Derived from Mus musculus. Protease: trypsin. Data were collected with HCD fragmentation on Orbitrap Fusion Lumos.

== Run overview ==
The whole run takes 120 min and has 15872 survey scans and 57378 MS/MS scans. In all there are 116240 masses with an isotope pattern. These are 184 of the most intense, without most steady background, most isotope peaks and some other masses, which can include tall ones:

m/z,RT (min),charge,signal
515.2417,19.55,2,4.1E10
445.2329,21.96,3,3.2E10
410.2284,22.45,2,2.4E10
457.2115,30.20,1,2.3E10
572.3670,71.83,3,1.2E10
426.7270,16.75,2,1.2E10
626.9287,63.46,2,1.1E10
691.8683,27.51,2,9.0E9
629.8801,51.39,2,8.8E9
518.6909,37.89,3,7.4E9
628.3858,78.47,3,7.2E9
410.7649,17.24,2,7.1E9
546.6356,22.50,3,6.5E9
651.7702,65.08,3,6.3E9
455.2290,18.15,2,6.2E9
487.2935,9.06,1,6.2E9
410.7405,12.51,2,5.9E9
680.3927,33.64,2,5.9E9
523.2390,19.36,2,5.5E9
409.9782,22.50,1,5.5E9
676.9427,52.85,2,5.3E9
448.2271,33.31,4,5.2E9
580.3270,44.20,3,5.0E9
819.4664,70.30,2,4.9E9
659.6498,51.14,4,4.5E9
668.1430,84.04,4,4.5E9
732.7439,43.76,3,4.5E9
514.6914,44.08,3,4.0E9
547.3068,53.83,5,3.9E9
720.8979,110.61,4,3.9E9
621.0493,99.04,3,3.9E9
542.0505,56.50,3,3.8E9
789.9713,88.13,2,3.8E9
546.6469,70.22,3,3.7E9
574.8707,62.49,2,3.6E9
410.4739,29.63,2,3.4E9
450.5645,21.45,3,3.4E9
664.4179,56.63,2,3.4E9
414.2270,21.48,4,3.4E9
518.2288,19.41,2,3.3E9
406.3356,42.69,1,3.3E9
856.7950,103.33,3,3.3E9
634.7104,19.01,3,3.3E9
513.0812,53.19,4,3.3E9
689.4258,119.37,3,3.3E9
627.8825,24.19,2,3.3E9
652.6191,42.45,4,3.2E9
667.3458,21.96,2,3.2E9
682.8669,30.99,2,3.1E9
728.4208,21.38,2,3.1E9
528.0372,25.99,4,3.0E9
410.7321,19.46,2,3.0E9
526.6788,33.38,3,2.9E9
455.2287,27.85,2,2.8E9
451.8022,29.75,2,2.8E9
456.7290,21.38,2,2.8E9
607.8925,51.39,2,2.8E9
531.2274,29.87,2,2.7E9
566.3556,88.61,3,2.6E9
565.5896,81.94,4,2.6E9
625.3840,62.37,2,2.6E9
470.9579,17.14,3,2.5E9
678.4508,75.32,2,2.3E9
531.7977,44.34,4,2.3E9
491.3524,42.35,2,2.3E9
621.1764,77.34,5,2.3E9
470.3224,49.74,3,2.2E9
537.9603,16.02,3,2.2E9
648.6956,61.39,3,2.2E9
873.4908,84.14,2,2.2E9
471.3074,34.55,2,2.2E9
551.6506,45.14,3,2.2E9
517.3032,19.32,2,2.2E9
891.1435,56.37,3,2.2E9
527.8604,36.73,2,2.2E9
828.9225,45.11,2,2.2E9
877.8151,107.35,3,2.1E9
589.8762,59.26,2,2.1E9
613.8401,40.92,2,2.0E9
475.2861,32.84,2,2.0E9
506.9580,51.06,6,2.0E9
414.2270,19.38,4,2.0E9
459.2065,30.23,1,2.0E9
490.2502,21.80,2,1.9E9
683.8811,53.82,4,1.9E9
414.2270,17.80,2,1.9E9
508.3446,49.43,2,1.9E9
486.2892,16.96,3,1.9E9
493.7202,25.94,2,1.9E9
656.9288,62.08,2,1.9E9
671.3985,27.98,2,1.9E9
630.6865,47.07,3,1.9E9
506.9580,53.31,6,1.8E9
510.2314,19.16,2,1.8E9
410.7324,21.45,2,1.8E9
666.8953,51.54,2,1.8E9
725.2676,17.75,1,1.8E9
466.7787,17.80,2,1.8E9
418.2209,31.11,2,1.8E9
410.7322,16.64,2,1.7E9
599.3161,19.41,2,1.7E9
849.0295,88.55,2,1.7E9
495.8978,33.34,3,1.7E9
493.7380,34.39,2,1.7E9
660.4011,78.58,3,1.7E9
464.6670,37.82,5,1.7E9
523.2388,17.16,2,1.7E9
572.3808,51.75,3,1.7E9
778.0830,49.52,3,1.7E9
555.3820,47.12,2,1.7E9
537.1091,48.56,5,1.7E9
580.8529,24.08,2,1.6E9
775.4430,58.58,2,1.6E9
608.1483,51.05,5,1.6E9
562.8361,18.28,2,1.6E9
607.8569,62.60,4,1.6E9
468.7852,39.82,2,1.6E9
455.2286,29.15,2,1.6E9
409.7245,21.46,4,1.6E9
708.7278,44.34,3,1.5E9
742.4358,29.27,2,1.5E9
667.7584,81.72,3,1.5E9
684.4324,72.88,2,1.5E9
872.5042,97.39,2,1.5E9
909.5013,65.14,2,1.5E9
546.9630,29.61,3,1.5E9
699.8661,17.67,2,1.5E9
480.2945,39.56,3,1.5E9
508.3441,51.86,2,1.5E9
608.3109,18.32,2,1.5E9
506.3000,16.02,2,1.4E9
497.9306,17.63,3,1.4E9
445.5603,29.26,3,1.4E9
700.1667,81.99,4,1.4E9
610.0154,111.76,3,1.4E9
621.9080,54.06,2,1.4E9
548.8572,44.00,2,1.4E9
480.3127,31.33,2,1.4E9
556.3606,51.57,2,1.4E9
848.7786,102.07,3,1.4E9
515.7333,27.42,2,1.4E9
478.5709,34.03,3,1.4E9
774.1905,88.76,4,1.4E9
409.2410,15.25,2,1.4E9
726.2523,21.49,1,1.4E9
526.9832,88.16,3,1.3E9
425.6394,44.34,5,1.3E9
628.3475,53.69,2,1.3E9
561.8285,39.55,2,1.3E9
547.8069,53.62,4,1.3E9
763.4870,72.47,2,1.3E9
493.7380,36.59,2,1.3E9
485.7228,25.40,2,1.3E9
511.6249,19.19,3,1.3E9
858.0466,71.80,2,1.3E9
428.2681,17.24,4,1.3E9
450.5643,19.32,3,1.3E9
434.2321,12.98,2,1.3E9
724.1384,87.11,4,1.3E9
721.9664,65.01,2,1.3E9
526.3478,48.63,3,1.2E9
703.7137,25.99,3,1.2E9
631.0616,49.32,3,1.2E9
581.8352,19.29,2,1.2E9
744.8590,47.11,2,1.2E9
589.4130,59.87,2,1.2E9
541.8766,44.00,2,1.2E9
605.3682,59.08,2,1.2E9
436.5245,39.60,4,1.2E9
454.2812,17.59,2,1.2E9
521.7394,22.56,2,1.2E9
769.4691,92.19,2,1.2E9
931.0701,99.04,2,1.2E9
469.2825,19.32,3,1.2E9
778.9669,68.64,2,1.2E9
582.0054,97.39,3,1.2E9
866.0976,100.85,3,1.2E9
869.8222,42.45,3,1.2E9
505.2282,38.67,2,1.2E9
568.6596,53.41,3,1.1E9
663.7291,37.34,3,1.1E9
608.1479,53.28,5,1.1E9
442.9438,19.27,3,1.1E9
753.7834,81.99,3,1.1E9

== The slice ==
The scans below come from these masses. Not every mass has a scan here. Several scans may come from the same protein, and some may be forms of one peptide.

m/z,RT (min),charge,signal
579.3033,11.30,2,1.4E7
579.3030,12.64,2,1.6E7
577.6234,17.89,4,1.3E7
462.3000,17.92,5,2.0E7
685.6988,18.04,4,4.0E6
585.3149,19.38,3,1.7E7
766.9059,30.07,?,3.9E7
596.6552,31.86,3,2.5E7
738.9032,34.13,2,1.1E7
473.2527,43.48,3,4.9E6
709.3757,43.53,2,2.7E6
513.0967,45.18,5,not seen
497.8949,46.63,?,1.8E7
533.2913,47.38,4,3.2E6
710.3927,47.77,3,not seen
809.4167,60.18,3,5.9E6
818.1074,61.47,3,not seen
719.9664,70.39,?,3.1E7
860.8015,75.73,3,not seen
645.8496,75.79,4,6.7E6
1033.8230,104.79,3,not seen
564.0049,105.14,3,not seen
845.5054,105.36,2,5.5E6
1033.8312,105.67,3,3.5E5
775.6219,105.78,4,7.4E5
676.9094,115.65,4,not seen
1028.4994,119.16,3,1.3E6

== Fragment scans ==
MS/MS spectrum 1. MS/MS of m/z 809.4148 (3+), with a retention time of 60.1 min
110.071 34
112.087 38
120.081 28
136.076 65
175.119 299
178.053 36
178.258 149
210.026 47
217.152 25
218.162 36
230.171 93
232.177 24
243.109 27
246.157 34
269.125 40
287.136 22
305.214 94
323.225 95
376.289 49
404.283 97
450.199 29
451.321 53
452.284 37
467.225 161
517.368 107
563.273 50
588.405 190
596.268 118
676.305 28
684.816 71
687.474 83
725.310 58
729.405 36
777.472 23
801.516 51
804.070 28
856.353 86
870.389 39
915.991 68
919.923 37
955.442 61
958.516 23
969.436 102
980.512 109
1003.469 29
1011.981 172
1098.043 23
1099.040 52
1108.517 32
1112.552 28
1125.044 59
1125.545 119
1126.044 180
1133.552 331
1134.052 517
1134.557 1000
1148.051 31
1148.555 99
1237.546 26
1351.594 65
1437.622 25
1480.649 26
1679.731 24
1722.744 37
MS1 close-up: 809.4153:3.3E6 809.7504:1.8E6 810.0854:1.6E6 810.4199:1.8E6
Peaks accounted for: 175.119 [y1+ +R], 467.225 [y3+ +YE], 596.268 [y4+ +E], 725.310 [y5+ +E], 856.353 [y6+ +M], 969.436 [y7+ +L], 1125.545 [y8+ +R], 563.273 [y8++], 684.816 [y10++ +NE], 870.389 [y13++ +NQE], 919.923 [y14++ +V], 955.442 [y15++ +A], 1011.981 [y16++ +L], 404.283 [b1+ +(tmtpro)-V], 517.368 [b2+ +L], 588.405 [b3+ +A], 687.474 [b4+ +V], 801.516 [b5+ +N], 729.405 [b10++], 915.991 [b13++ +LME], 980.512 [b14++ +E], 287.136 [y2-NH3+], 450.199 [y3-NH3+], 1108.517 [y8-NH3+], 1237.546 [y9-NH3+], 1351.594 [y10-NH3+], 676.305 [y10-NH3++], 1480.649 [y11-NH3+], 1722.744 [y13-NH3+], 1003.469 [y16-NH3++], 376.289 [a1+], 243.109 [internal NQ], 112.087 [Imm-R-NH3], 136.076 [Imm-Y], 305.214 [intact tag]
Rank 1: (tmtpro)-VLAVNQENERLMEEYER [very high]

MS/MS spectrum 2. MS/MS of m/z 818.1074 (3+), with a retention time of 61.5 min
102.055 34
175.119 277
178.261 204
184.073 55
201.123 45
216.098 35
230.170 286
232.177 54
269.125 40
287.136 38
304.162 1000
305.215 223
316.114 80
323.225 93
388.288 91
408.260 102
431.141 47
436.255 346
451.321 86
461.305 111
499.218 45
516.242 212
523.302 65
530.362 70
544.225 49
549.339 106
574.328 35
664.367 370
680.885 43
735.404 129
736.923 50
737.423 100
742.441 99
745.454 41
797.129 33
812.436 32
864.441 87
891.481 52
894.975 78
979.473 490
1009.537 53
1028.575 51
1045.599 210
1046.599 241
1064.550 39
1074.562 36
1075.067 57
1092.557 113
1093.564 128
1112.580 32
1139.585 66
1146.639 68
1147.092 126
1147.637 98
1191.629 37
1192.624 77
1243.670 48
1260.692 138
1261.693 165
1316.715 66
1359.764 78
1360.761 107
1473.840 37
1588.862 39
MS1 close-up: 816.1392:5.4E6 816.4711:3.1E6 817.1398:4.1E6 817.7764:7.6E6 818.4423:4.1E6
Peaks accounted for: 175.119 [y1+ +R], 304.162 [y2+ +E], 516.242 [y4+ +PD], 1045.599 [y6+ +PK(tmtpro)], 523.302 [y6++], 1146.639 [y7+ +T], 1260.692 [y8+ +N], 1359.764 [y9+ +V], 736.923 [y10++ +I], 436.255 [b1+ +(tmtpro)-M], 549.339 [b2+ +L], 664.367 [b3+ +D], 735.404 [b4+ +A], 864.441 [b5+ +E], 979.473 [b6+ +D], 1092.557 [b7+ +I], 1191.629 [b8+ +V], 287.136 [y2-NH3+], 499.218 [y4-NH3+], 1028.575 [y6-NH3+], 1243.670 [y8-NH3+], 408.260 [a1+], 216.098 [internal NT], 316.114 [internal DAE], 431.141 [internal DAED], 530.362 [internal PK(tmtpro)], 742.441 [internal PK(tmtpro)PD], 745.454 [internal NTPK(tmtpro)], 102.055 [Imm-E], 305.215 [intact tag], 737.423 [y10++ iso1], 1046.599 [y6+ iso1], 1093.564 [b7+ iso1], 1147.637 [y7+ iso1], 1192.624 [b8+ iso1], 1261.693 [y8+ iso1], 1360.761 [y9+ iso1]
Rank 1: (tmtpro)-MLDAEDIVNTPK(tmtpro)PDER via the M+1 peak [moderate] / (tmtpro)-MLDAEDIVN(deam)TPK(tmtpro)PDER [very low]

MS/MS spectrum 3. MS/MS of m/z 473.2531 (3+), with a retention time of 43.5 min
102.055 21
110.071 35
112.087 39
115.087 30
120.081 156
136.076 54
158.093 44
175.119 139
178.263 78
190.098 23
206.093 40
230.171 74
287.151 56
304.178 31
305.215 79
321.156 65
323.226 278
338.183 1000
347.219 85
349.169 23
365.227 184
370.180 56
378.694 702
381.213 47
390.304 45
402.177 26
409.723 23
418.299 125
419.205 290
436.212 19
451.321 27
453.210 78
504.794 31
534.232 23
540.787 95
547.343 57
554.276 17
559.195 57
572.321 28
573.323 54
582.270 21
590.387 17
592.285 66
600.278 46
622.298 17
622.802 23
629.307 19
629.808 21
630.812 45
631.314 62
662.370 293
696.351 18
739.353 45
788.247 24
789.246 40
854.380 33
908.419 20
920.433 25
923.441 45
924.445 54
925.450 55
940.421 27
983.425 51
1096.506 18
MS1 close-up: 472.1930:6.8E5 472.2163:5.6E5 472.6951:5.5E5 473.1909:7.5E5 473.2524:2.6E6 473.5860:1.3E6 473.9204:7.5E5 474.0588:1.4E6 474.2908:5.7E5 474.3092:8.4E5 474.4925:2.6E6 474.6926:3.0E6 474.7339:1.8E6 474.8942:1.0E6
Peaks accounted for: 175.119 [y1+ +R], 338.183 [y2+ +Y], 453.210 [y3+ +D], 378.694 [y5++ +FR], 436.212 [y6++ +D], 418.299 [b1+ +(tmtpro)-L], 547.343 [b2+ +E], 662.370 [b3+ +D], 540.787 [b6++ +FRD], 158.093 [y1-NH3+], 321.156 [y2-NH3+], 592.285 [y4-NH3+], 739.353 [y5-NH3+], 370.180 [y5-NH3++], 854.380 [y6-NH3+], 983.425 [y7-NH3+], 390.304 [a1+], 304.178 [internal FR], 419.205 [internal DFR], 534.232 [internal DFRD], 582.270 [internal FRDY], 102.055 [Imm-E], 112.087 [Imm-R-NH3], 120.081 [Imm-F], 136.076 [Imm-Y], 305.215 [intact tag]
Rank 1: (tmtpro)-LEDFRDYR [very high]

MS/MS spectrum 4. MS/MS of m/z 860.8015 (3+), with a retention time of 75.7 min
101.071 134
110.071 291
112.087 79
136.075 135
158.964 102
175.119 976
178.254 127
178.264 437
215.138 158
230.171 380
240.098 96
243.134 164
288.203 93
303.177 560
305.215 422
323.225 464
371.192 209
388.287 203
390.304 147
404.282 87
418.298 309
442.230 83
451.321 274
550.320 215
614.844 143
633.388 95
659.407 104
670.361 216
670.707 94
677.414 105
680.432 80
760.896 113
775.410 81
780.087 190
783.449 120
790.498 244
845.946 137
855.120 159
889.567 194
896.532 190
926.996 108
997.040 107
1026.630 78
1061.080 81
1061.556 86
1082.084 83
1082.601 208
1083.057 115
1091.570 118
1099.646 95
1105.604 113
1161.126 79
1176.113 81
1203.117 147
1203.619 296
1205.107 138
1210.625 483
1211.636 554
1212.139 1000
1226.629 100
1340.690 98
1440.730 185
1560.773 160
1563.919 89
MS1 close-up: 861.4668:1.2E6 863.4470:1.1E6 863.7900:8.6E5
Peaks accounted for: 175.119 [y1+ +R], 1099.646 [y8+], 550.320 [y8++], 614.844 [y9++ +E], 760.896 [y11++ +YE], 1105.604 [y15++], 780.087 [y16+++ +Q], 243.134 [b2+ +LE], 371.192 [b3+ +Q], 442.230 [b4+ +A], 670.361 [y5-NH3+], 783.449 [y6-NH3+], 896.532 [y7-NH3+], 1082.601 [y8-NH3+], 1340.690 [y10-NH3+], 1560.773 [y12-NH3+], 997.040 [y13-NH3++], 1061.080 [y14-H2O++], 1061.556 [y14-NH3++], 215.138 [a2+], 855.120 [precursor-NH3+++], 633.388 [internal AEK(tmtpro)], 101.071 [Imm-Q], 112.087 [Imm-R-NH3], 136.075 [Imm-Y], 305.215 [intact tag]
Rank 1: LEQAEK(tmtpro)GYEEWLLNEIRR [high]

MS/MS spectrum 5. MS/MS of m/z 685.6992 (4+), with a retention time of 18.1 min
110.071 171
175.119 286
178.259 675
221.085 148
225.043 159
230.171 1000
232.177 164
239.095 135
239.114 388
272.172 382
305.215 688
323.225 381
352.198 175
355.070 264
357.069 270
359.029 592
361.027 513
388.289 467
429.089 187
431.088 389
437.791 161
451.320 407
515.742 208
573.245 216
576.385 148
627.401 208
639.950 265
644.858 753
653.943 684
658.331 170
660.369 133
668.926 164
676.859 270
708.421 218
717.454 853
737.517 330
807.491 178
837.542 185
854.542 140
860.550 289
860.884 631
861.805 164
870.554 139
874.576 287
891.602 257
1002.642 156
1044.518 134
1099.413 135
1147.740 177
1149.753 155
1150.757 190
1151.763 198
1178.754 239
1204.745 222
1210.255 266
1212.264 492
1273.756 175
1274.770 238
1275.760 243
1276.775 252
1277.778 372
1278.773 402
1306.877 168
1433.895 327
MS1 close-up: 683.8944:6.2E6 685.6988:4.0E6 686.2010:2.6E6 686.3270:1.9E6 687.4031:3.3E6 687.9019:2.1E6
Peaks accounted for: 451.320 [y1+ +K(tmtpro)], 708.421 [y3+ +QE], 807.491 [y4+ +V], 668.926 [y6++ +PK(tmtpro)], 1433.895 [y7+ +P], 717.454 [y7++], 737.517 [b1+ +(tmtpro)-K(tmtpro)], 874.576 [b2+ +H], 437.791 [b2++], 1306.877 [b3+ +K(tmtpro)], 653.943 [b3++], 854.542 [internal PPK(tmtpro)VQ], 110.071 [Imm-H], 305.215 [intact tag]
Rank 1: (tmtpro)-K(tmtpro)HK(tmtpro)PPK(tmtpro)VQEK(tmtpro) [very high]

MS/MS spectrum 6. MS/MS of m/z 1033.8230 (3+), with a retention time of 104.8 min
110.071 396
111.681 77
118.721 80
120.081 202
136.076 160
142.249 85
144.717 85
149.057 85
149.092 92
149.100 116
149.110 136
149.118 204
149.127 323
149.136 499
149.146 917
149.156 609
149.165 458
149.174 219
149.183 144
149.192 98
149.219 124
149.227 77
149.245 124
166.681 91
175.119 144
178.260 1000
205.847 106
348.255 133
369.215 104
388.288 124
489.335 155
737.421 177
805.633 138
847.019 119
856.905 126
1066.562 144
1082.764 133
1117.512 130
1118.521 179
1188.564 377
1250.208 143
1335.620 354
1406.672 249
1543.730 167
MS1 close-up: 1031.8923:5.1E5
Peaks accounted for: 175.119 [y1+ +R], 1117.512 [y11+], 1188.564 [y12+ +A], 1335.620 [y13+ +F], 1406.672 [y14+ +A], 1543.730 [y15+ +H], 489.335 [b2+ +(tmtpro)-AI], 737.421 [b4+ +M(ox)T], 348.255 [a1+], 110.071 [Imm-H], 120.081 [Imm-F], 136.076 [Imm-Y], 1118.521 [y11+ iso1]
Rank 1: (tmtpro)-AIM(ox)TYVSC(cam)FYHAFAGAEQAETAANR [high]

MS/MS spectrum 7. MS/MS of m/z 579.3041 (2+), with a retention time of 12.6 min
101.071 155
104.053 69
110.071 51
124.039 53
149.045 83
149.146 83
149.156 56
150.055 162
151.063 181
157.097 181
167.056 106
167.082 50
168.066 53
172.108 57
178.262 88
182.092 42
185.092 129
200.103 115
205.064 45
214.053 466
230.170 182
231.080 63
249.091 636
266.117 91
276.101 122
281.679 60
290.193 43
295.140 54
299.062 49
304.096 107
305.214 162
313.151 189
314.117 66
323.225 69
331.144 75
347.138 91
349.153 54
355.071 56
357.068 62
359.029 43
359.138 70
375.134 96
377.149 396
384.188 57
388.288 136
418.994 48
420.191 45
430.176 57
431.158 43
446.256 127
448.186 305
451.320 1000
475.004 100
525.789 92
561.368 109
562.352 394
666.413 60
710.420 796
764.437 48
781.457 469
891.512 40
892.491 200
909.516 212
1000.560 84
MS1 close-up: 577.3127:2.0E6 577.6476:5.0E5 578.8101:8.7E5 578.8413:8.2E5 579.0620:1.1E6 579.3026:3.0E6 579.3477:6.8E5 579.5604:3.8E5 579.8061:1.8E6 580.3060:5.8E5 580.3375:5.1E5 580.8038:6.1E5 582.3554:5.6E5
Peaks accounted for: 451.320 [y1+ +K(tmtpro)], 710.420 [y3+ +MQ], 781.457 [y4+ +A], 909.516 [y5+ +Q], 249.091 [b2+ +TM(ox)], 377.149 [b3+ +Q], 448.186 [b4+ +A], 561.368 [y2-H2O+], 562.352 [y2-NH3+], 764.437 [y4-NH3+], 892.491 [y5-NH3+], 185.092 [b2-CH4SO+], 231.080 [b2-H2O+], 313.151 [b3-CH4SO+], 359.138 [b3-H2O+], 384.188 [b4-CH4SO+], 430.176 [b4-H2O+], 431.158 [b4-NH3+], 349.153 [a3+], 420.191 [a4+], 172.108 [internal QA-CO], 200.103 [internal QA], 276.101 [internal M(ox)Q], 331.144 [internal QAM], 347.138 [internal M(ox)QA], 101.071 [Imm-Q], 104.053 [Imm-M], 305.214 [intact tag]
Rank 1: TM(ox)QAMQK(tmtpro) [high]

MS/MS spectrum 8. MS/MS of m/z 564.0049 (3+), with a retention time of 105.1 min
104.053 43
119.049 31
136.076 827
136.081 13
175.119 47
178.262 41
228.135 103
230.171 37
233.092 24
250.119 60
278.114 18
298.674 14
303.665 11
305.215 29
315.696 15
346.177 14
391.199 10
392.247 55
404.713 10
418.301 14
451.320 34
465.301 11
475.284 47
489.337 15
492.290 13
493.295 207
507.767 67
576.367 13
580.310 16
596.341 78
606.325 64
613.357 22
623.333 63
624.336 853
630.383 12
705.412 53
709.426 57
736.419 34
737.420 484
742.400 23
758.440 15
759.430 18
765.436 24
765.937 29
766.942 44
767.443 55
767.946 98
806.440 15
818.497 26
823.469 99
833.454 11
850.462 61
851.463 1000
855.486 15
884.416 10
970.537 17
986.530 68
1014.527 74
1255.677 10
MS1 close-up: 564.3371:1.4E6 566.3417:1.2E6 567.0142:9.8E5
Peaks accounted for: 175.119 [y1+ +R], 630.383 [y4+ +WIR], 315.696 [y4++], 759.430 [y5+ +E], 493.295 [y7++ +LL], 418.301 [b1+ +(tmtpro)-L], 489.337 [b2+ +A], 576.367 [b3+ +S], 705.412 [b4+ +E], 818.497 [b5+ +L], 758.440 [b10++], 613.357 [y4-NH3+], 742.400 [y5-NH3+], 855.486 [y6-NH3+], 1255.677 [y10-NH3+], 305.215 [intact tag]
Rank 1: (tmtpro)-LASELLEWIRR [high]

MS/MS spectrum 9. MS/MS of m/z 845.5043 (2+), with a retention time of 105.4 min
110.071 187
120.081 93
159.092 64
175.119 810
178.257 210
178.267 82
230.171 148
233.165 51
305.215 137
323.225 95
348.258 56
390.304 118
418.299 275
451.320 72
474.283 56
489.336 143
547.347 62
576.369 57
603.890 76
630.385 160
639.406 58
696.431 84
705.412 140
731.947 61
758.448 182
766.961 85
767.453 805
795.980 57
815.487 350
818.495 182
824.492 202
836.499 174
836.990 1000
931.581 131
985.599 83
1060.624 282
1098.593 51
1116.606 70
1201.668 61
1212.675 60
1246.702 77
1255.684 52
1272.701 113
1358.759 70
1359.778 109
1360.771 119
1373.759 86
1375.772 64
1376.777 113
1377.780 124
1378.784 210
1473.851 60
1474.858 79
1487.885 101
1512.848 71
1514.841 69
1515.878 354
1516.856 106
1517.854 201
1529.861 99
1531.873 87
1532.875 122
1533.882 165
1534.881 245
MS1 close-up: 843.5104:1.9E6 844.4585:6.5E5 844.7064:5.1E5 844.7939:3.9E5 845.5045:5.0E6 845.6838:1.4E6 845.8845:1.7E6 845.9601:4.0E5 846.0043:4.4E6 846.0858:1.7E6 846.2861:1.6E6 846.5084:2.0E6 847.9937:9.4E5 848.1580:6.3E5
Same neutral mass as scan 8, at another charge and at about the same time. The peaks in common include scan 8's b1+, b2+, b3+, b4+, b5+, b10++, y1+ and y4+.
Peaks accounted for: 175.119 [y1+ +R], 630.385 [y4+ +WIR], 985.599 [y7+ +LLE], 1201.668 [y9+ +SE], 1272.701 [y10+ +A], 418.299 [b1+ +(tmtpro)-L], 489.336 [b2+ +A], 576.369 [b3+ +S], 705.412 [b4+ +E], 818.495 [b5+ +L], 931.581 [b6+ +L], 1060.624 [b7+ +E], 1246.702 [b8+ +W], 1359.778 [b9+ +I], 1515.878 [b10+ +R], 758.448 [b10++], 1255.684 [y10-NH3+], 390.304 [a1+], 1487.885 [a10+], 836.499 [precursor-H2O++], 836.990 [precursor-NH3++], 159.092 [Imm-W], 305.215 [intact tag], 1360.771 [b9+ iso1]
Rank 1: (tmtpro)-LASELLEWIRR [very high]

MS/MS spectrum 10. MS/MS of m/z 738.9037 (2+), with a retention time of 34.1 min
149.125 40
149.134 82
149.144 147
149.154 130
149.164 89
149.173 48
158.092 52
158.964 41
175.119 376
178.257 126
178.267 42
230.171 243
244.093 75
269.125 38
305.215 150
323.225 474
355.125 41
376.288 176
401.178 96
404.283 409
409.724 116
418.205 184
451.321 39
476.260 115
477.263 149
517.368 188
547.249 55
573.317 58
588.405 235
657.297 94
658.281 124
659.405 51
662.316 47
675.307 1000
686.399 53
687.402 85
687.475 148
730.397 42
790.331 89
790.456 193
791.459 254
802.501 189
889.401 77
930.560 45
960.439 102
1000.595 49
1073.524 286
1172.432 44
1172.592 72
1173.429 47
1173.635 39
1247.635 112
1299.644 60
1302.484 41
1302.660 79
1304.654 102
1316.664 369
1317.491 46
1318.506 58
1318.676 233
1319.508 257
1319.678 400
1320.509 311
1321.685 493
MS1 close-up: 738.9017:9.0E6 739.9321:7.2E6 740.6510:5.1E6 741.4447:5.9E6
Relative to scan 1, the neutral mass is about 949.43 Da lighter. Shared peaks include scan 1's b1+, b2+, b3+, b4+ and y1+.
Peaks accounted for: 175.119 [y1+ +R], 418.205 [y3+ +NE], 547.249 [y4+ +E], 675.307 [y5+ +Q], 790.331 [y6+ +N(deam)], 889.401 [y7+ +V], 960.439 [y8+ +A], 1073.524 [y9+ +L], 404.283 [b1+ +(tmtpro)-V], 517.368 [b2+ +L], 588.405 [b3+ +A], 687.475 [b4+ +V], 802.501 [b5+ +N(deam)], 930.560 [b6+ +Q], 1173.635 [b8+ +EN], 158.092 [y1-NH3+], 401.178 [y3-NH3+], 657.297 [y5-H2O+], 658.281 [y5-NH3+], 376.288 [a1+], 730.397 [precursor-NH3++], 244.093 [internal N(deam)Q], 305.215 [intact tag]
Rank 1: (tmtpro)-VLAVN(deam)QENER [very high]

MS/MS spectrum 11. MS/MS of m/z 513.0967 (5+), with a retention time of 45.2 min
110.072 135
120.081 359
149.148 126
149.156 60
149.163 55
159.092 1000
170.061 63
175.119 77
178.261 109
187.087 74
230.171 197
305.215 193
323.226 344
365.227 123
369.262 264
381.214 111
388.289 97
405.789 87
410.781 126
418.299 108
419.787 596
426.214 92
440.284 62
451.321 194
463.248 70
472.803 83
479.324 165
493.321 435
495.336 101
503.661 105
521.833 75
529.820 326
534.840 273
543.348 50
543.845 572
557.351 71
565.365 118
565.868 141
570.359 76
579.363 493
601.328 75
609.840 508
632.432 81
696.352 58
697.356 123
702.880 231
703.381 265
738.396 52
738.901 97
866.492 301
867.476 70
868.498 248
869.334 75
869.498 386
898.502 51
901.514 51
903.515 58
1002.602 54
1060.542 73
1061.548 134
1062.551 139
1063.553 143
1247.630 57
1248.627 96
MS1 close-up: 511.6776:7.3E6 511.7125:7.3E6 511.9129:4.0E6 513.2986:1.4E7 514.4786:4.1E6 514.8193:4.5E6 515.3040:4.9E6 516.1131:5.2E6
Peaks accounted for: 451.321 [y1+ +K(tmtpro)], 472.803 [y5++], 529.820 [y6++ +N], 609.840 [y7++ +C(cam)], 702.880 [y8++ +W], 738.396 [y9++ +A], 369.262 [b1++ +(tmtpro)-K(tmtpro)], 419.787 [b2++ +T], 493.321 [b3++ +F], 543.845 [b4++ +T], 579.363 [b5++ +A], 601.328 [y7-NH3++], 410.781 [b2-H2O++], 534.840 [b4-H2O++], 570.359 [b5-H2O++], 110.072 [Imm-H], 120.081 [Imm-F], 159.092 [Imm-W], 305.215 [intact tag], 703.381 [y8++ iso1]
Rank 1: (tmtpro)-K(tmtpro)TFTAWC(cam)NSHLRK(tmtpro) [very high]

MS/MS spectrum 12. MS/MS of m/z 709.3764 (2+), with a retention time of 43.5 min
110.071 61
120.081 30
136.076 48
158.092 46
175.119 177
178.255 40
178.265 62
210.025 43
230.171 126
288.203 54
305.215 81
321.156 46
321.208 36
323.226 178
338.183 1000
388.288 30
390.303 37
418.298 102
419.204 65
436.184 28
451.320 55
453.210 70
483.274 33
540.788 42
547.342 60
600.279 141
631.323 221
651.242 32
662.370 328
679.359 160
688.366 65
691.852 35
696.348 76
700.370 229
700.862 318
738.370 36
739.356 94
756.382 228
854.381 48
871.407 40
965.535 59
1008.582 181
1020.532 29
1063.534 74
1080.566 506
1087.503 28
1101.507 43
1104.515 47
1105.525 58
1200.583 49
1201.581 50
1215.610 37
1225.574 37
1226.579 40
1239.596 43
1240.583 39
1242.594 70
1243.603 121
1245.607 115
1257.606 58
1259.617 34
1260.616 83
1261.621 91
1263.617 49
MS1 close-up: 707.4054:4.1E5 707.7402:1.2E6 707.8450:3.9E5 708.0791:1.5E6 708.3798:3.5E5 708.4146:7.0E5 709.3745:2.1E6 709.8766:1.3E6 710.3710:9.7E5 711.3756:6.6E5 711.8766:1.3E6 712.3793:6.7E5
Same neutral mass as scan 3, in a different charge state and at about the same time. Recurring here: scan 3's b1+, b2+, b3+, b6++, y1+, y2+ and y3+.
Peaks accounted for: 175.119 [y1+ +R], 338.183 [y2+ +Y], 453.210 [y3+ +D], 756.382 [y5+ +FR], 871.407 [y6+ +D], 418.298 [b1+ +(tmtpro)-L], 547.342 [b2+ +E], 662.370 [b3+ +D], 965.535 [b5+ +FR], 483.274 [b5++], 1080.566 [b6+ +D], 540.788 [b6++], 158.092 [y1-NH3+], 321.156 [y2-NH3+], 436.184 [y3-NH3+], 738.370 [y5-H2O+], 739.356 [y5-NH3+], 854.381 [y6-NH3+], 1063.534 [b6-NH3+], 390.303 [a1+], 700.370 [precursor-H2O++], 700.862 [precursor-NH3++], 419.204 [internal DFR], 120.081 [Imm-F], 136.076 [Imm-Y], 305.215 [intact tag]
Rank 1: (tmtpro)-LEDFRDYR [very high]

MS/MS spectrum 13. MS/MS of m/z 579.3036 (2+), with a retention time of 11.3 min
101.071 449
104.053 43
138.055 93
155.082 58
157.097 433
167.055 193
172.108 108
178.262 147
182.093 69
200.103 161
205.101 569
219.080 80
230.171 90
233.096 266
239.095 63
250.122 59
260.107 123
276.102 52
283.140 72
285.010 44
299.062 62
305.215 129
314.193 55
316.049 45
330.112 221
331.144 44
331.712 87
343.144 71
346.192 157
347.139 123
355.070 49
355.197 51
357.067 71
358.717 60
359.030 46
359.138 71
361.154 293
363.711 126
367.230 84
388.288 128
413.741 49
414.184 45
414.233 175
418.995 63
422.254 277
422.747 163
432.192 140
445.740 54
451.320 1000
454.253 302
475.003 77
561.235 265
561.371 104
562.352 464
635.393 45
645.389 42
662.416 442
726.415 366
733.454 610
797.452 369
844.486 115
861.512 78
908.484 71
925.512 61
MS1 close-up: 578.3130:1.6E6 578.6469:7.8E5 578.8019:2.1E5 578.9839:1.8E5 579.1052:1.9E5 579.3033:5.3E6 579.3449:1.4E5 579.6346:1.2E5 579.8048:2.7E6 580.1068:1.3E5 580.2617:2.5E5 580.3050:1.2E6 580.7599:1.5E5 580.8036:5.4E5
Peaks accounted for: 451.320 [y1+ +K(tmtpro)], 726.415 [y3+ +M(ox)Q], 797.452 [y4+ +A], 925.512 [y5+ +Q], 233.096 [b2+ +TM], 361.154 [b3+ +Q], 432.192 [b4+ +A], 561.371 [y2-H2O+], 562.352 [y2-NH3+], 662.416 [y3-CH4SO+], 733.454 [y4-CH4SO+], 861.512 [y5-CH4SO+], 908.484 [y5-NH3+], 343.144 [b3-H2O+], 414.184 [b4-H2O+], 205.101 [a2+], 331.144 [internal MQA], 347.139 [internal QAM(ox)], 101.071 [Imm-Q], 104.053 [Imm-M], 305.215 [intact tag]
Rank 1: TMQAM(ox)QK(tmtpro) [high]

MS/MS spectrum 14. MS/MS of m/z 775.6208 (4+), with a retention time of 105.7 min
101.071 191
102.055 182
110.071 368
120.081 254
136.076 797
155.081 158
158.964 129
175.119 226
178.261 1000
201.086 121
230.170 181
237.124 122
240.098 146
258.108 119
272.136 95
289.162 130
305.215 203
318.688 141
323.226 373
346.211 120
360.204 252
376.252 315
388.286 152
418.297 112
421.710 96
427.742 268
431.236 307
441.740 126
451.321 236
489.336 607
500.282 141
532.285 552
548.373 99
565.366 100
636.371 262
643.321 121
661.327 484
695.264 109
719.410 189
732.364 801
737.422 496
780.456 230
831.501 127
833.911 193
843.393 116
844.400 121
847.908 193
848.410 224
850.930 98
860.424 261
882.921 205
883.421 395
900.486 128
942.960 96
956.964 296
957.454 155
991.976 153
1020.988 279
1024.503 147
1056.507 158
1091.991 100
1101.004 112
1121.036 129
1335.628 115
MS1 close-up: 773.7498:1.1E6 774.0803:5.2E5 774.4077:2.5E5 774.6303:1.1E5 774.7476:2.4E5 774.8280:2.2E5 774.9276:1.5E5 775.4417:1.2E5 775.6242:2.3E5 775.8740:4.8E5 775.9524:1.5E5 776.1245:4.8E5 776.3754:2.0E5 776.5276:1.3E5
The same neutral mass as scan 6, at another charge. The peaks in common include scan 6's b2+, b4+, y1+ and y13+.
Peaks accounted for: 175.119 [y1+ +R], 289.162 [y2+ +N], 431.236 [y4+ +AA], 532.285 [y5+ +T], 661.327 [y6+ +E], 732.364 [y7+ +A], 860.424 [y8+ +Q], 1335.628 [y13+], 376.252 [b1+ +(tmtpro)-A], 489.336 [b2+ +I], 636.371 [b3+ +M(ox)], 737.422 [b4+ +T], 900.486 [b5+ +Y], 882.921 [b12++], 991.976 [b14++ +FA], 272.136 [y2-NH3+], 643.321 [y6-H2O+], 843.393 [y8-NH3+], 421.710 [y8-H2O++], 1091.991 [y20-NH3++], 719.410 [b4-H2O+], 201.086 [internal AE], 240.098 [internal EQ-H2O], 258.108 [internal EQ], 101.071 [Imm-Q], 102.055 [Imm-E], 110.071 [Imm-H], 120.081 [Imm-F], 136.076 [Imm-Y], 305.215 [intact tag], 844.400 [y8-NH3+ iso1], 883.421 [b12++ iso1]
Rank 1: (tmtpro)-AIM(ox)TYVSC(cam)FYHAFAGAEQAETAANR [very high]

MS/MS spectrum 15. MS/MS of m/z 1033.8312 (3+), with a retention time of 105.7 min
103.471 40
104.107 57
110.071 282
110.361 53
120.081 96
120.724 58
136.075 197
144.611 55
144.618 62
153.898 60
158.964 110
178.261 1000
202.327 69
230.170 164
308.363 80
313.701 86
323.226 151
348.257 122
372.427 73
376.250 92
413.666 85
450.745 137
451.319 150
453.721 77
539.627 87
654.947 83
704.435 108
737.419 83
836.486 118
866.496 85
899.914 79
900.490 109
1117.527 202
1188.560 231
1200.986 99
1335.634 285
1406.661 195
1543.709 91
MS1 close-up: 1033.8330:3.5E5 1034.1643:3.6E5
Same neutral mass as scan 14, in a different charge state and at about the same time. The peaks in common include scan 14's b1+, b4+, b5+ and y13+.
Peaks accounted for: 1117.527 [y11+], 1188.560 [y12+ +A], 1335.634 [y13+ +F], 1406.661 [y14+ +A], 1543.709 [y15+ +H], 376.250 [b1+ +(tmtpro)-A], 737.419 [b4+ +IM(ox)T], 900.490 [b5+ +Y], 836.486 [b5-CH4SO+], 348.257 [a1+], 110.071 [Imm-H], 120.081 [Imm-F], 136.075 [Imm-Y]
Rank 1: (tmtpro)-AIM(ox)TYVSC(cam)FYHAFAGAEQAETAANR [high]

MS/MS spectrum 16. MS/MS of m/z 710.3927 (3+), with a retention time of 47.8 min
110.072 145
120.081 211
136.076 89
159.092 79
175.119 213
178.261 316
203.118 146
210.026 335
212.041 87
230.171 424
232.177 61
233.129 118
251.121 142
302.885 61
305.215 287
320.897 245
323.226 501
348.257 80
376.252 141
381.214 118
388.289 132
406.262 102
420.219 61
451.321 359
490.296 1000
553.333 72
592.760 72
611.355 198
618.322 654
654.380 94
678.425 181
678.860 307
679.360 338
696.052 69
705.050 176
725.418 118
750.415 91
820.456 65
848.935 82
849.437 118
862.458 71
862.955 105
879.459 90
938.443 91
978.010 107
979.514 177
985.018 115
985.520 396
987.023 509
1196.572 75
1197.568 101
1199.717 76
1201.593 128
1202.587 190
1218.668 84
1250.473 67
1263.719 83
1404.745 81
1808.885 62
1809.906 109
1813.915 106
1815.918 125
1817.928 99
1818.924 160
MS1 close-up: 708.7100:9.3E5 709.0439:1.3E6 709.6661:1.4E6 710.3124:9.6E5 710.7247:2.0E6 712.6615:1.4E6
Peaks accounted for: 451.321 [y1+ +K(tmtpro)], 1218.668 [y7+], 1404.745 [y8+ +W], 862.458 [y11++ +FTA], 406.262 [b1+ +(tmtpro)-T], 553.333 [b2+ +F], 654.380 [b3+ +T], 725.418 [b4+ +A], 110.072 [Imm-H], 120.081 [Imm-F], 159.092 [Imm-W], 305.215 [intact tag], 862.955 [y11++ iso1]
Rank 1: (tmtpro)-TFTAWC(cam)NSHLRK(tmtpro) [high]

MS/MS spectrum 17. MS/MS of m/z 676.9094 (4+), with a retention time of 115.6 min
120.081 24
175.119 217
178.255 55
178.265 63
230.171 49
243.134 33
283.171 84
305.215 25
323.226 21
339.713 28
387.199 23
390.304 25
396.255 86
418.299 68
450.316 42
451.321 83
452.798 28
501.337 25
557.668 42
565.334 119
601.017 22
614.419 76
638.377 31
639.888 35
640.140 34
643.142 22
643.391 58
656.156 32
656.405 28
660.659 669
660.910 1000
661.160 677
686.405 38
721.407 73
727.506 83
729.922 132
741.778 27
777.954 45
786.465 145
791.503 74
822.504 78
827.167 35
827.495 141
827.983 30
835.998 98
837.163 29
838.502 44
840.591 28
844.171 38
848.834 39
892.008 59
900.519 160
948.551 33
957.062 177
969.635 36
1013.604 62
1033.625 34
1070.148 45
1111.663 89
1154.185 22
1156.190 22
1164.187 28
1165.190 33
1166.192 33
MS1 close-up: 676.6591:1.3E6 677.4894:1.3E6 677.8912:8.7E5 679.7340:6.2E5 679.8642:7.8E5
Peaks accounted for: 175.119 [y1+ +R], 387.199 [y3+ +PD], 686.405 [y9++], 729.922 [y10++ +S], 786.465 [y11++ +I], 835.998 [y12++ +V], 557.668 [y12+++], 900.519 [y13++ +E], 957.062 [y14++ +L], 638.377 [y14+++], 1013.604 [y15++ +L], 1070.148 [y16++ +L], 418.299 [b1+ +(tmtpro)-L], 565.334 [b2+ +M(ox)], 791.503 [b4+ +LL], 1033.625 [b6+ +LE], 721.407 [y10-NH3++], 777.954 [y11-NH3++], 892.008 [y13-NH3++], 948.551 [y14-NH3++], 501.337 [b2-CH4SO+], 614.419 [b3-CH4SO+], 727.506 [b4-CH4SO+], 840.591 [b5-CH4SO+], 969.635 [b6-CH4SO+], 390.304 [a1+], 660.659 [precursor-CH4SO++++], 305.215 [intact tag], 660.910 [precursor-CH4SO++++ iso1], 661.160 [precursor-CH4SO++++ iso2]
Rank 1: (tmtpro)-LM(ox)LLLEVISGERLPK(tmtpro)PDR via the M+1 peak [very high]

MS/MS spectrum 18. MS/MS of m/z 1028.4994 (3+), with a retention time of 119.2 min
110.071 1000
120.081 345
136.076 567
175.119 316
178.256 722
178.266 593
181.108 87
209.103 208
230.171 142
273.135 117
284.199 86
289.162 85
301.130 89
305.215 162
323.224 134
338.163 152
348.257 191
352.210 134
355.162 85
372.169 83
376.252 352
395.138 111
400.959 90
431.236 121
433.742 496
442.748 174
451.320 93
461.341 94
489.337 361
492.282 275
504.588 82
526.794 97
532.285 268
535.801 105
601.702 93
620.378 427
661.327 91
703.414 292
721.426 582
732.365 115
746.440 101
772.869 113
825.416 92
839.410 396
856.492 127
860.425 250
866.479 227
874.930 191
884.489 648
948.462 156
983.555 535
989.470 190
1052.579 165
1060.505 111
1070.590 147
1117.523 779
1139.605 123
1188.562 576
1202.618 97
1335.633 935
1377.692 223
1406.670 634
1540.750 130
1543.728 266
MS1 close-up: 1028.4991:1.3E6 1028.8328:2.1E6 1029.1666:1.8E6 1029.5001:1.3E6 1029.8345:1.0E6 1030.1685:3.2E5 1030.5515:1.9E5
Relative to scan 6, this peptide measures about 15.97 Da lighter. Recurring here: that scan's b2+, y1+, y11+, y12+, y13+, y14+ and y15+.
Peaks accounted for: 175.119 [y1+ +R], 289.162 [y2+ +N], 431.236 [y4+ +AA], 532.285 [y5+ +T], 661.327 [y6+ +E], 732.365 [y7+ +A], 860.425 [y8+ +Q], 989.470 [y9+ +E], 1060.505 [y10+ +A], 1117.523 [y11+ +G], 1188.562 [y12+ +A], 1335.633 [y13+ +F], 1406.670 [y14+ +A], 1543.728 [y15+ +H], 376.252 [b1+ +(tmtpro)-A], 489.337 [b2+ +I], 620.378 [b3+ +M], 721.426 [b4+ +T], 884.489 [b5+ +Y], 983.555 [b6+ +V], 1070.590 [b7+ +S], 1377.692 [b9+ +C(cam)F], 1540.750 [b10+ +Y], 839.410 [b11++ +H], 874.930 [b12++ +A], 948.462 [b13++ +F], 703.414 [b4-H2O+], 866.479 [b5-H2O+], 1052.579 [b7-H2O+], 348.257 [a1+], 461.341 [a2+], 856.492 [a5+], 181.108 [internal HA-CO], 209.103 [internal HA], 273.135 [internal YH-CO], 301.130 [internal YH], 372.169 [internal YHA], 395.138 [internal SC(cam)F], 110.071 [Imm-H], 120.081 [Imm-F], 136.076 [Imm-Y], 305.215 [intact tag]
Rank 1: (tmtpro)-AIMTYVSC(cam)FYHAFAGAEQAETAANR [very high]

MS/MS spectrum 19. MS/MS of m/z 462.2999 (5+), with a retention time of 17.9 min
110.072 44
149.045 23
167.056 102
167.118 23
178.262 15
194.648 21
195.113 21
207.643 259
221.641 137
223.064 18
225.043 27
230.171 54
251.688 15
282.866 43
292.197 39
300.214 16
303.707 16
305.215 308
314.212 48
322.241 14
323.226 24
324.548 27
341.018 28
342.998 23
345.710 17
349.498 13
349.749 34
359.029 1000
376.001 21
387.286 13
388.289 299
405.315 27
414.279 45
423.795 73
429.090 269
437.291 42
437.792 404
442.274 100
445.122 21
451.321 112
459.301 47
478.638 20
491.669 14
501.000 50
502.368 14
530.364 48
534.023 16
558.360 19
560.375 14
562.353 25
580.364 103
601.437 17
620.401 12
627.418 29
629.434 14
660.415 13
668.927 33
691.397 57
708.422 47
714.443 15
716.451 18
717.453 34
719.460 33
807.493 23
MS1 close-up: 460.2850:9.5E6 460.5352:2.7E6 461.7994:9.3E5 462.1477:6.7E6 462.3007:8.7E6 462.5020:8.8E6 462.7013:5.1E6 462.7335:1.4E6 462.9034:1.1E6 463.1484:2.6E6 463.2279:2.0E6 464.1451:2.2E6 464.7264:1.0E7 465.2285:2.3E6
Compared with scan 5, this peptide measures about 432.30 Da lighter. Shared peaks include scan 5's y1+, y3+, y4+, y6++ and y7++. Moved by the same mass, divided by the ion's charge: that scan's b2+ to 442.274 (b1+ here), b2++ to 221.641 (b1++ here), b3++ to 437.792 (b2++ here).
Peaks accounted for: 451.321 [y1+ +K(tmtpro)], 580.364 [y2+ +E], 708.422 [y3+ +Q], 807.493 [y4+ +V], 620.401 [y5++ +K(tmtpro)], 668.927 [y6++ +P], 717.453 [y7++ +P], 478.638 [y7+++], 442.274 [b1+ +(tmtpro)-H], 221.641 [b1++], 437.792 [b2++ +K(tmtpro)], 292.197 [b2+++], 324.548 [b3+++ +P], 501.000 [b5+++ +PK(tmtpro)], 534.023 [b6+++ +V], 562.353 [y2-H2O+], 691.397 [y3-NH3+], 345.710 [y3-H2O++], 660.415 [y6-NH3++], 414.279 [a1+], 627.418 [internal K(tmtpro)PP], 629.434 [internal PK(tmtpro)V], 110.072 [Imm-H], 305.215 [intact tag]
Rank 1: (tmtpro)-HK(tmtpro)PPK(tmtpro)VQEK(tmtpro) [very high]

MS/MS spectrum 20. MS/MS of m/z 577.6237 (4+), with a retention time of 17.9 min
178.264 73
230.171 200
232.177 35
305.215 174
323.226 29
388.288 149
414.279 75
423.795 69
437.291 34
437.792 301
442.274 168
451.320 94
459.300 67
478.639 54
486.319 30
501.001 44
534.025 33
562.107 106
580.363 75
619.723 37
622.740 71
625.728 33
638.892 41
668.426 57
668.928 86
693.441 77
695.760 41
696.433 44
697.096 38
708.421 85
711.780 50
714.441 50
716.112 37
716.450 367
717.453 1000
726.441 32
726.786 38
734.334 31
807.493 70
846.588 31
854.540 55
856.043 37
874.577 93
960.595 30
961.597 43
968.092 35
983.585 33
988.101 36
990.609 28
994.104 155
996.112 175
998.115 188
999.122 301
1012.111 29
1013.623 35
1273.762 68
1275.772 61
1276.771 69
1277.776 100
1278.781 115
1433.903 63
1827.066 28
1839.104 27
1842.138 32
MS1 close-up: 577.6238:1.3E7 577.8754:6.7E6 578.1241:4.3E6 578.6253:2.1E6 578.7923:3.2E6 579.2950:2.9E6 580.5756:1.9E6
Same neutral mass as scan 19, at another charge and at about the same time. The peaks in common include scan 19's b6+++, y1+, y2+, y3+, y4+, y6++, y7++ and y7+++.
Peaks accounted for: 451.320 [y1+ +K(tmtpro)], 580.363 [y2+ +E], 708.421 [y3+ +Q], 807.493 [y4+ +V], 668.928 [y6++ +PK(tmtpro)], 1433.903 [y7+ +P], 717.453 [y7++], 478.639 [y7+++], 622.740 [y8+++ +K(tmtpro)], 442.274 [b1+ +(tmtpro)-H], 874.577 [b2+ +K(tmtpro)], 437.792 [b2++], 486.319 [b3++ +P], 501.001 [b5+++ +PK(tmtpro)], 534.025 [b6+++ +V], 619.723 [b8+++ +QE], 856.043 [b7-NH3++], 414.279 [a1+], 846.588 [a2+], 854.540 [internal PPK(tmtpro)VQ], 983.585 [internal PPK(tmtpro)VQE], 305.215 [intact tag]
Rank 1: (tmtpro)-HK(tmtpro)PPK(tmtpro)VQEK(tmtpro) [very high]

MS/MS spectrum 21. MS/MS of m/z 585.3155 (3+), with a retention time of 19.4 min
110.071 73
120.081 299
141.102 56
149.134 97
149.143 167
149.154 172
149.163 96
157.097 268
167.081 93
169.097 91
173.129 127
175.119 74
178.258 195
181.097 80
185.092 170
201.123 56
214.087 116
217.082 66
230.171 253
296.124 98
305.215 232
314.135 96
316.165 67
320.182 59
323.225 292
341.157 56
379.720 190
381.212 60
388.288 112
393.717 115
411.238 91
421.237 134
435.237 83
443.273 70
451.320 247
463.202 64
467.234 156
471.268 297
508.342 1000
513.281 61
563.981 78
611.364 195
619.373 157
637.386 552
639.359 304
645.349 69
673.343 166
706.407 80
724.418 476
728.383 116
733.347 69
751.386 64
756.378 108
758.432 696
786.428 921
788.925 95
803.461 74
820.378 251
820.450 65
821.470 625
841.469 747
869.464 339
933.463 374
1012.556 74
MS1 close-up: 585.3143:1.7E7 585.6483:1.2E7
Peaks accounted for: 451.320 [y1+ +K(tmtpro)], 508.342 [y2+ +G], 637.386 [y3+ +E], 724.418 [y4+ +S], 821.470 [y5+ +P], 411.238 [y5++], 201.123 [b2+ +IS], 471.268 [b4+ +NR], 639.359 [b6+ +PA], 320.182 [b6++], 786.428 [b7+ +F], 393.717 [b7++], 933.463 [b8+ +M(ox)], 467.234 [b8++], 619.373 [y3-H2O+], 706.407 [y4-H2O+], 803.461 [y5-H2O+], 869.464 [b8-CH4SO+], 173.129 [a2+], 443.273 [a4+], 611.364 [a6+], 758.432 [a7+], 563.981 [precursor-CH4SO+++], 141.102 [internal PA-CO], 157.097 [internal PS-CO], 167.081 [internal PS-H2O], 169.097 [internal PA], 185.092 [internal PS], 217.082 [internal SE], 296.124 [internal PSE-H2O], 314.135 [internal PSE], 316.165 [internal PAF], 463.202 [internal PAFM(ox)], 120.081 [Imm-F], 305.215 [intact tag]
Rank 1: ISNRPAFM(ox)PSEGK(tmtpro) [very high]

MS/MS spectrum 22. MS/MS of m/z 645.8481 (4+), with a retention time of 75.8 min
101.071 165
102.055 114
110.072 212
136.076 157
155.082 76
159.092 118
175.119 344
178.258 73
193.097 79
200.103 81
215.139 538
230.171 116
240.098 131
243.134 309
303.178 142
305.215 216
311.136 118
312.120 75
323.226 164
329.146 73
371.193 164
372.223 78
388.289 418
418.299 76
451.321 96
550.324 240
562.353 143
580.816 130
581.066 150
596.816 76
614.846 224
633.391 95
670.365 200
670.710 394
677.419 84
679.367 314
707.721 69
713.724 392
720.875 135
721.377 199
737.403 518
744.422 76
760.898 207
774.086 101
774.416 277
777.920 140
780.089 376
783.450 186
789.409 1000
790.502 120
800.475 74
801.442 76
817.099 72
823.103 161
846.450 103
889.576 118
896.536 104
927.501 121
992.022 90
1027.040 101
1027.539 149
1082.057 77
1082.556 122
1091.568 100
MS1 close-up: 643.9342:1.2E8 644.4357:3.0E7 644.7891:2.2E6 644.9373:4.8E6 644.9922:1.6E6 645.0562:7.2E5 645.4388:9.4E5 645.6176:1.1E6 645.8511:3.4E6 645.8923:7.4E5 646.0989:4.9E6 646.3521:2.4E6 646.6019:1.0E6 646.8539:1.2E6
Same neutral mass as scan 4, at another charge and at about the same time. Recurring here: scan 4's b2+, b3+, y1+, y8++, y9++, y11++ and y16+++.
Peaks accounted for: 175.119 [y1+ +R], 800.475 [y6+], 550.324 [y8++ +WL], 614.846 [y9++ +E], 679.367 [y10++ +E], 760.898 [y11++ +Y], 789.409 [y12++ +G], 670.710 [y13+++ +K(tmtpro)], 713.724 [y14+++ +E], 737.403 [y15+++ +A], 780.089 [y16+++ +Q], 823.103 [y17+++ +E], 243.134 [b2+ +LE], 371.193 [b3+ +Q], 670.365 [y5-NH3+], 783.450 [y6-NH3+], 896.536 [y7-NH3+], 215.139 [a2+], 200.103 [internal QA], 311.136 [internal EQA-H2O], 329.146 [internal EQA], 562.353 [internal EK(tmtpro)], 633.391 [internal AEK(tmtpro)], 101.071 [Imm-Q], 102.055 [Imm-E], 136.076 [Imm-Y], 159.092 [Imm-W], 305.215 [intact tag]
Rank 1: LEQAEK(tmtpro)GYEEWLLNEIRR [very high]

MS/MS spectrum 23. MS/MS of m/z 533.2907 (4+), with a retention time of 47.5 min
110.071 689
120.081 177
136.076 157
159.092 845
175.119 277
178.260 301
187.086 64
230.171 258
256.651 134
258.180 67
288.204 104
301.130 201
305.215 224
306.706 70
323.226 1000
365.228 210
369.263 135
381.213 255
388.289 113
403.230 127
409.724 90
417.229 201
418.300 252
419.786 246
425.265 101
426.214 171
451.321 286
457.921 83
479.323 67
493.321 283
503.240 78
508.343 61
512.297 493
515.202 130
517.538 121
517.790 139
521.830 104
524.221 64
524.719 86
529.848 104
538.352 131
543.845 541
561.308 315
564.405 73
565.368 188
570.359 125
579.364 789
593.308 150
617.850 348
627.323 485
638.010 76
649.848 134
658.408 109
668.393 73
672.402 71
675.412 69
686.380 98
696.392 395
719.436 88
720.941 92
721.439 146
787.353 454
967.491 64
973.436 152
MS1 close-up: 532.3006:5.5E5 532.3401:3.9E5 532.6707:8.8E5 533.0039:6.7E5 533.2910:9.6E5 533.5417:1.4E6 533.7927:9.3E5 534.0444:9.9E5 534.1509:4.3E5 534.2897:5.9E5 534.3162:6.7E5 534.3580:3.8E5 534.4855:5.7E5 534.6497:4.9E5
Compared with scan 11, the neutral mass is about 431.31 Da lighter. Recurring here: that scan's b1++, b2++, b3++, b4++ and b5++.
Peaks accounted for: 175.119 [y1+ +R], 288.204 [y2+ +L], 425.265 [y3+ +H], 512.297 [y4+ +S], 256.651 [y4++], 627.323 [y5+ +N(deam)], 787.353 [y6+ +C(cam)], 973.436 [y7+ +W], 369.263 [b1++ +(tmtpro)-K(tmtpro)], 419.786 [b2++ +T], 493.321 [b3++ +F], 543.845 [b4++ +T], 579.364 [b5++ +A], 672.402 [b6++ +W], 570.359 [b5-H2O++], 110.071 [Imm-H], 120.081 [Imm-F], 159.092 [Imm-W], 305.215 [intact tag]
Rank 1: (tmtpro)-K(tmtpro)TFTAWC(cam)N(deam)SHLR [very high]

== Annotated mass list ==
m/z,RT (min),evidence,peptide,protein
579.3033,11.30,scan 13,TMQAM(ox)QK(tmtpro),Actn2
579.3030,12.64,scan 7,TM(ox)QAMQK(tmtpro),Actn2
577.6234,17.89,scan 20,(tmtpro)-HK(tmtpro)PPK(tmtpro)VQEK(tmtpro),Actn2 (or a close relative)
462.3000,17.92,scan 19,(tmtpro)-HK(tmtpro)PPK(tmtpro)VQEK(tmtpro),Actn2 (or a close relative)
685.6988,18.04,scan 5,(tmtpro)-K(tmtpro)HK(tmtpro)PPK(tmtpro)VQEK(tmtpro),Actn2
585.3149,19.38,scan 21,ISNRPAFM(ox)PSEGK(tmtpro),Actn2
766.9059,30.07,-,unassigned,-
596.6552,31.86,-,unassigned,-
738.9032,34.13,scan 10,(tmtpro)-VLAVN(deam)QENER,Actn2
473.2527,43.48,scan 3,(tmtpro)-LEDFRDYR,Actn2 (or a close relative)
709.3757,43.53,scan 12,(tmtpro)-LEDFRDYR,Actn2 (or a close relative)
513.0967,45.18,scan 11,(tmtpro)-K(tmtpro)TFTAWC(cam)NSHLRK(tmtpro),Actn2 (or a close relative)
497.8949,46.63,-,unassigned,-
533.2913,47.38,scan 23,(tmtpro)-K(tmtpro)TFTAWC(cam)N(deam)SHLR,Actn2 (or a close relative)
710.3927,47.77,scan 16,(tmtpro)-TFTAWC(cam)NSHLRK(tmtpro),Actn2 (or a close relative)
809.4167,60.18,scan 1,(tmtpro)-VLAVNQENERLMEEYER,Actn2
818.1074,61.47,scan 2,(tmtpro)-MLDAEDIVNTPK(tmtpro)PDER via the M+1 peak (uncertain),Actn2
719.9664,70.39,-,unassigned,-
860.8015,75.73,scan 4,LEQAEK(tmtpro)GYEEWLLNEIRR,Actn2 (or a close relative)
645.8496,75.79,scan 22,LEQAEK(tmtpro)GYEEWLLNEIRR,Actn2 (or a close relative)
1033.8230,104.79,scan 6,(tmtpro)-AIM(ox)TYVSC(cam)FYHAFAGAEQAETAANR,Actn2 (or a close relative)
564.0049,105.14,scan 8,(tmtpro)-LASELLEWIRR,Actn2 (or a close relative)
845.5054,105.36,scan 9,(tmtpro)-LASELLEWIRR,Actn2 (or a close relative)
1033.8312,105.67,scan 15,(tmtpro)-AIM(ox)TYVSC(cam)FYHAFAGAEQAETAANR,Actn2 (or a close relative)
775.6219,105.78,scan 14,(tmtpro)-AIM(ox)TYVSC(cam)FYHAFAGAEQAETAANR,Actn2 (or a close relative)
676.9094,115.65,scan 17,(tmtpro)-LM(ox)LLLEVISGERLPK(tmtpro)PDR via the M+1 peak,Actn2
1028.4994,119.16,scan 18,(tmtpro)-AIMTYVSC(cam)FYHAFAGAEQAETAANR,Actn2 (or a close relative)

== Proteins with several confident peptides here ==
- Scans 1, 2, 3, 4, 5, 6, 7, 8, 9, 10, 11, 12, 13, 14, 15, 16, 17, 18, 19, 20, 21, 22 and 23: 15 peptides of Alpha-actinin-2 (Actn2, Q9JI91). These scans cover residues 42-54, 72-89, 228-268, 272-299, 312-318, 320-327, 329-338, 354-366 and 378-395 of its 894 residues. 8 of the peptides could also come from a close relative.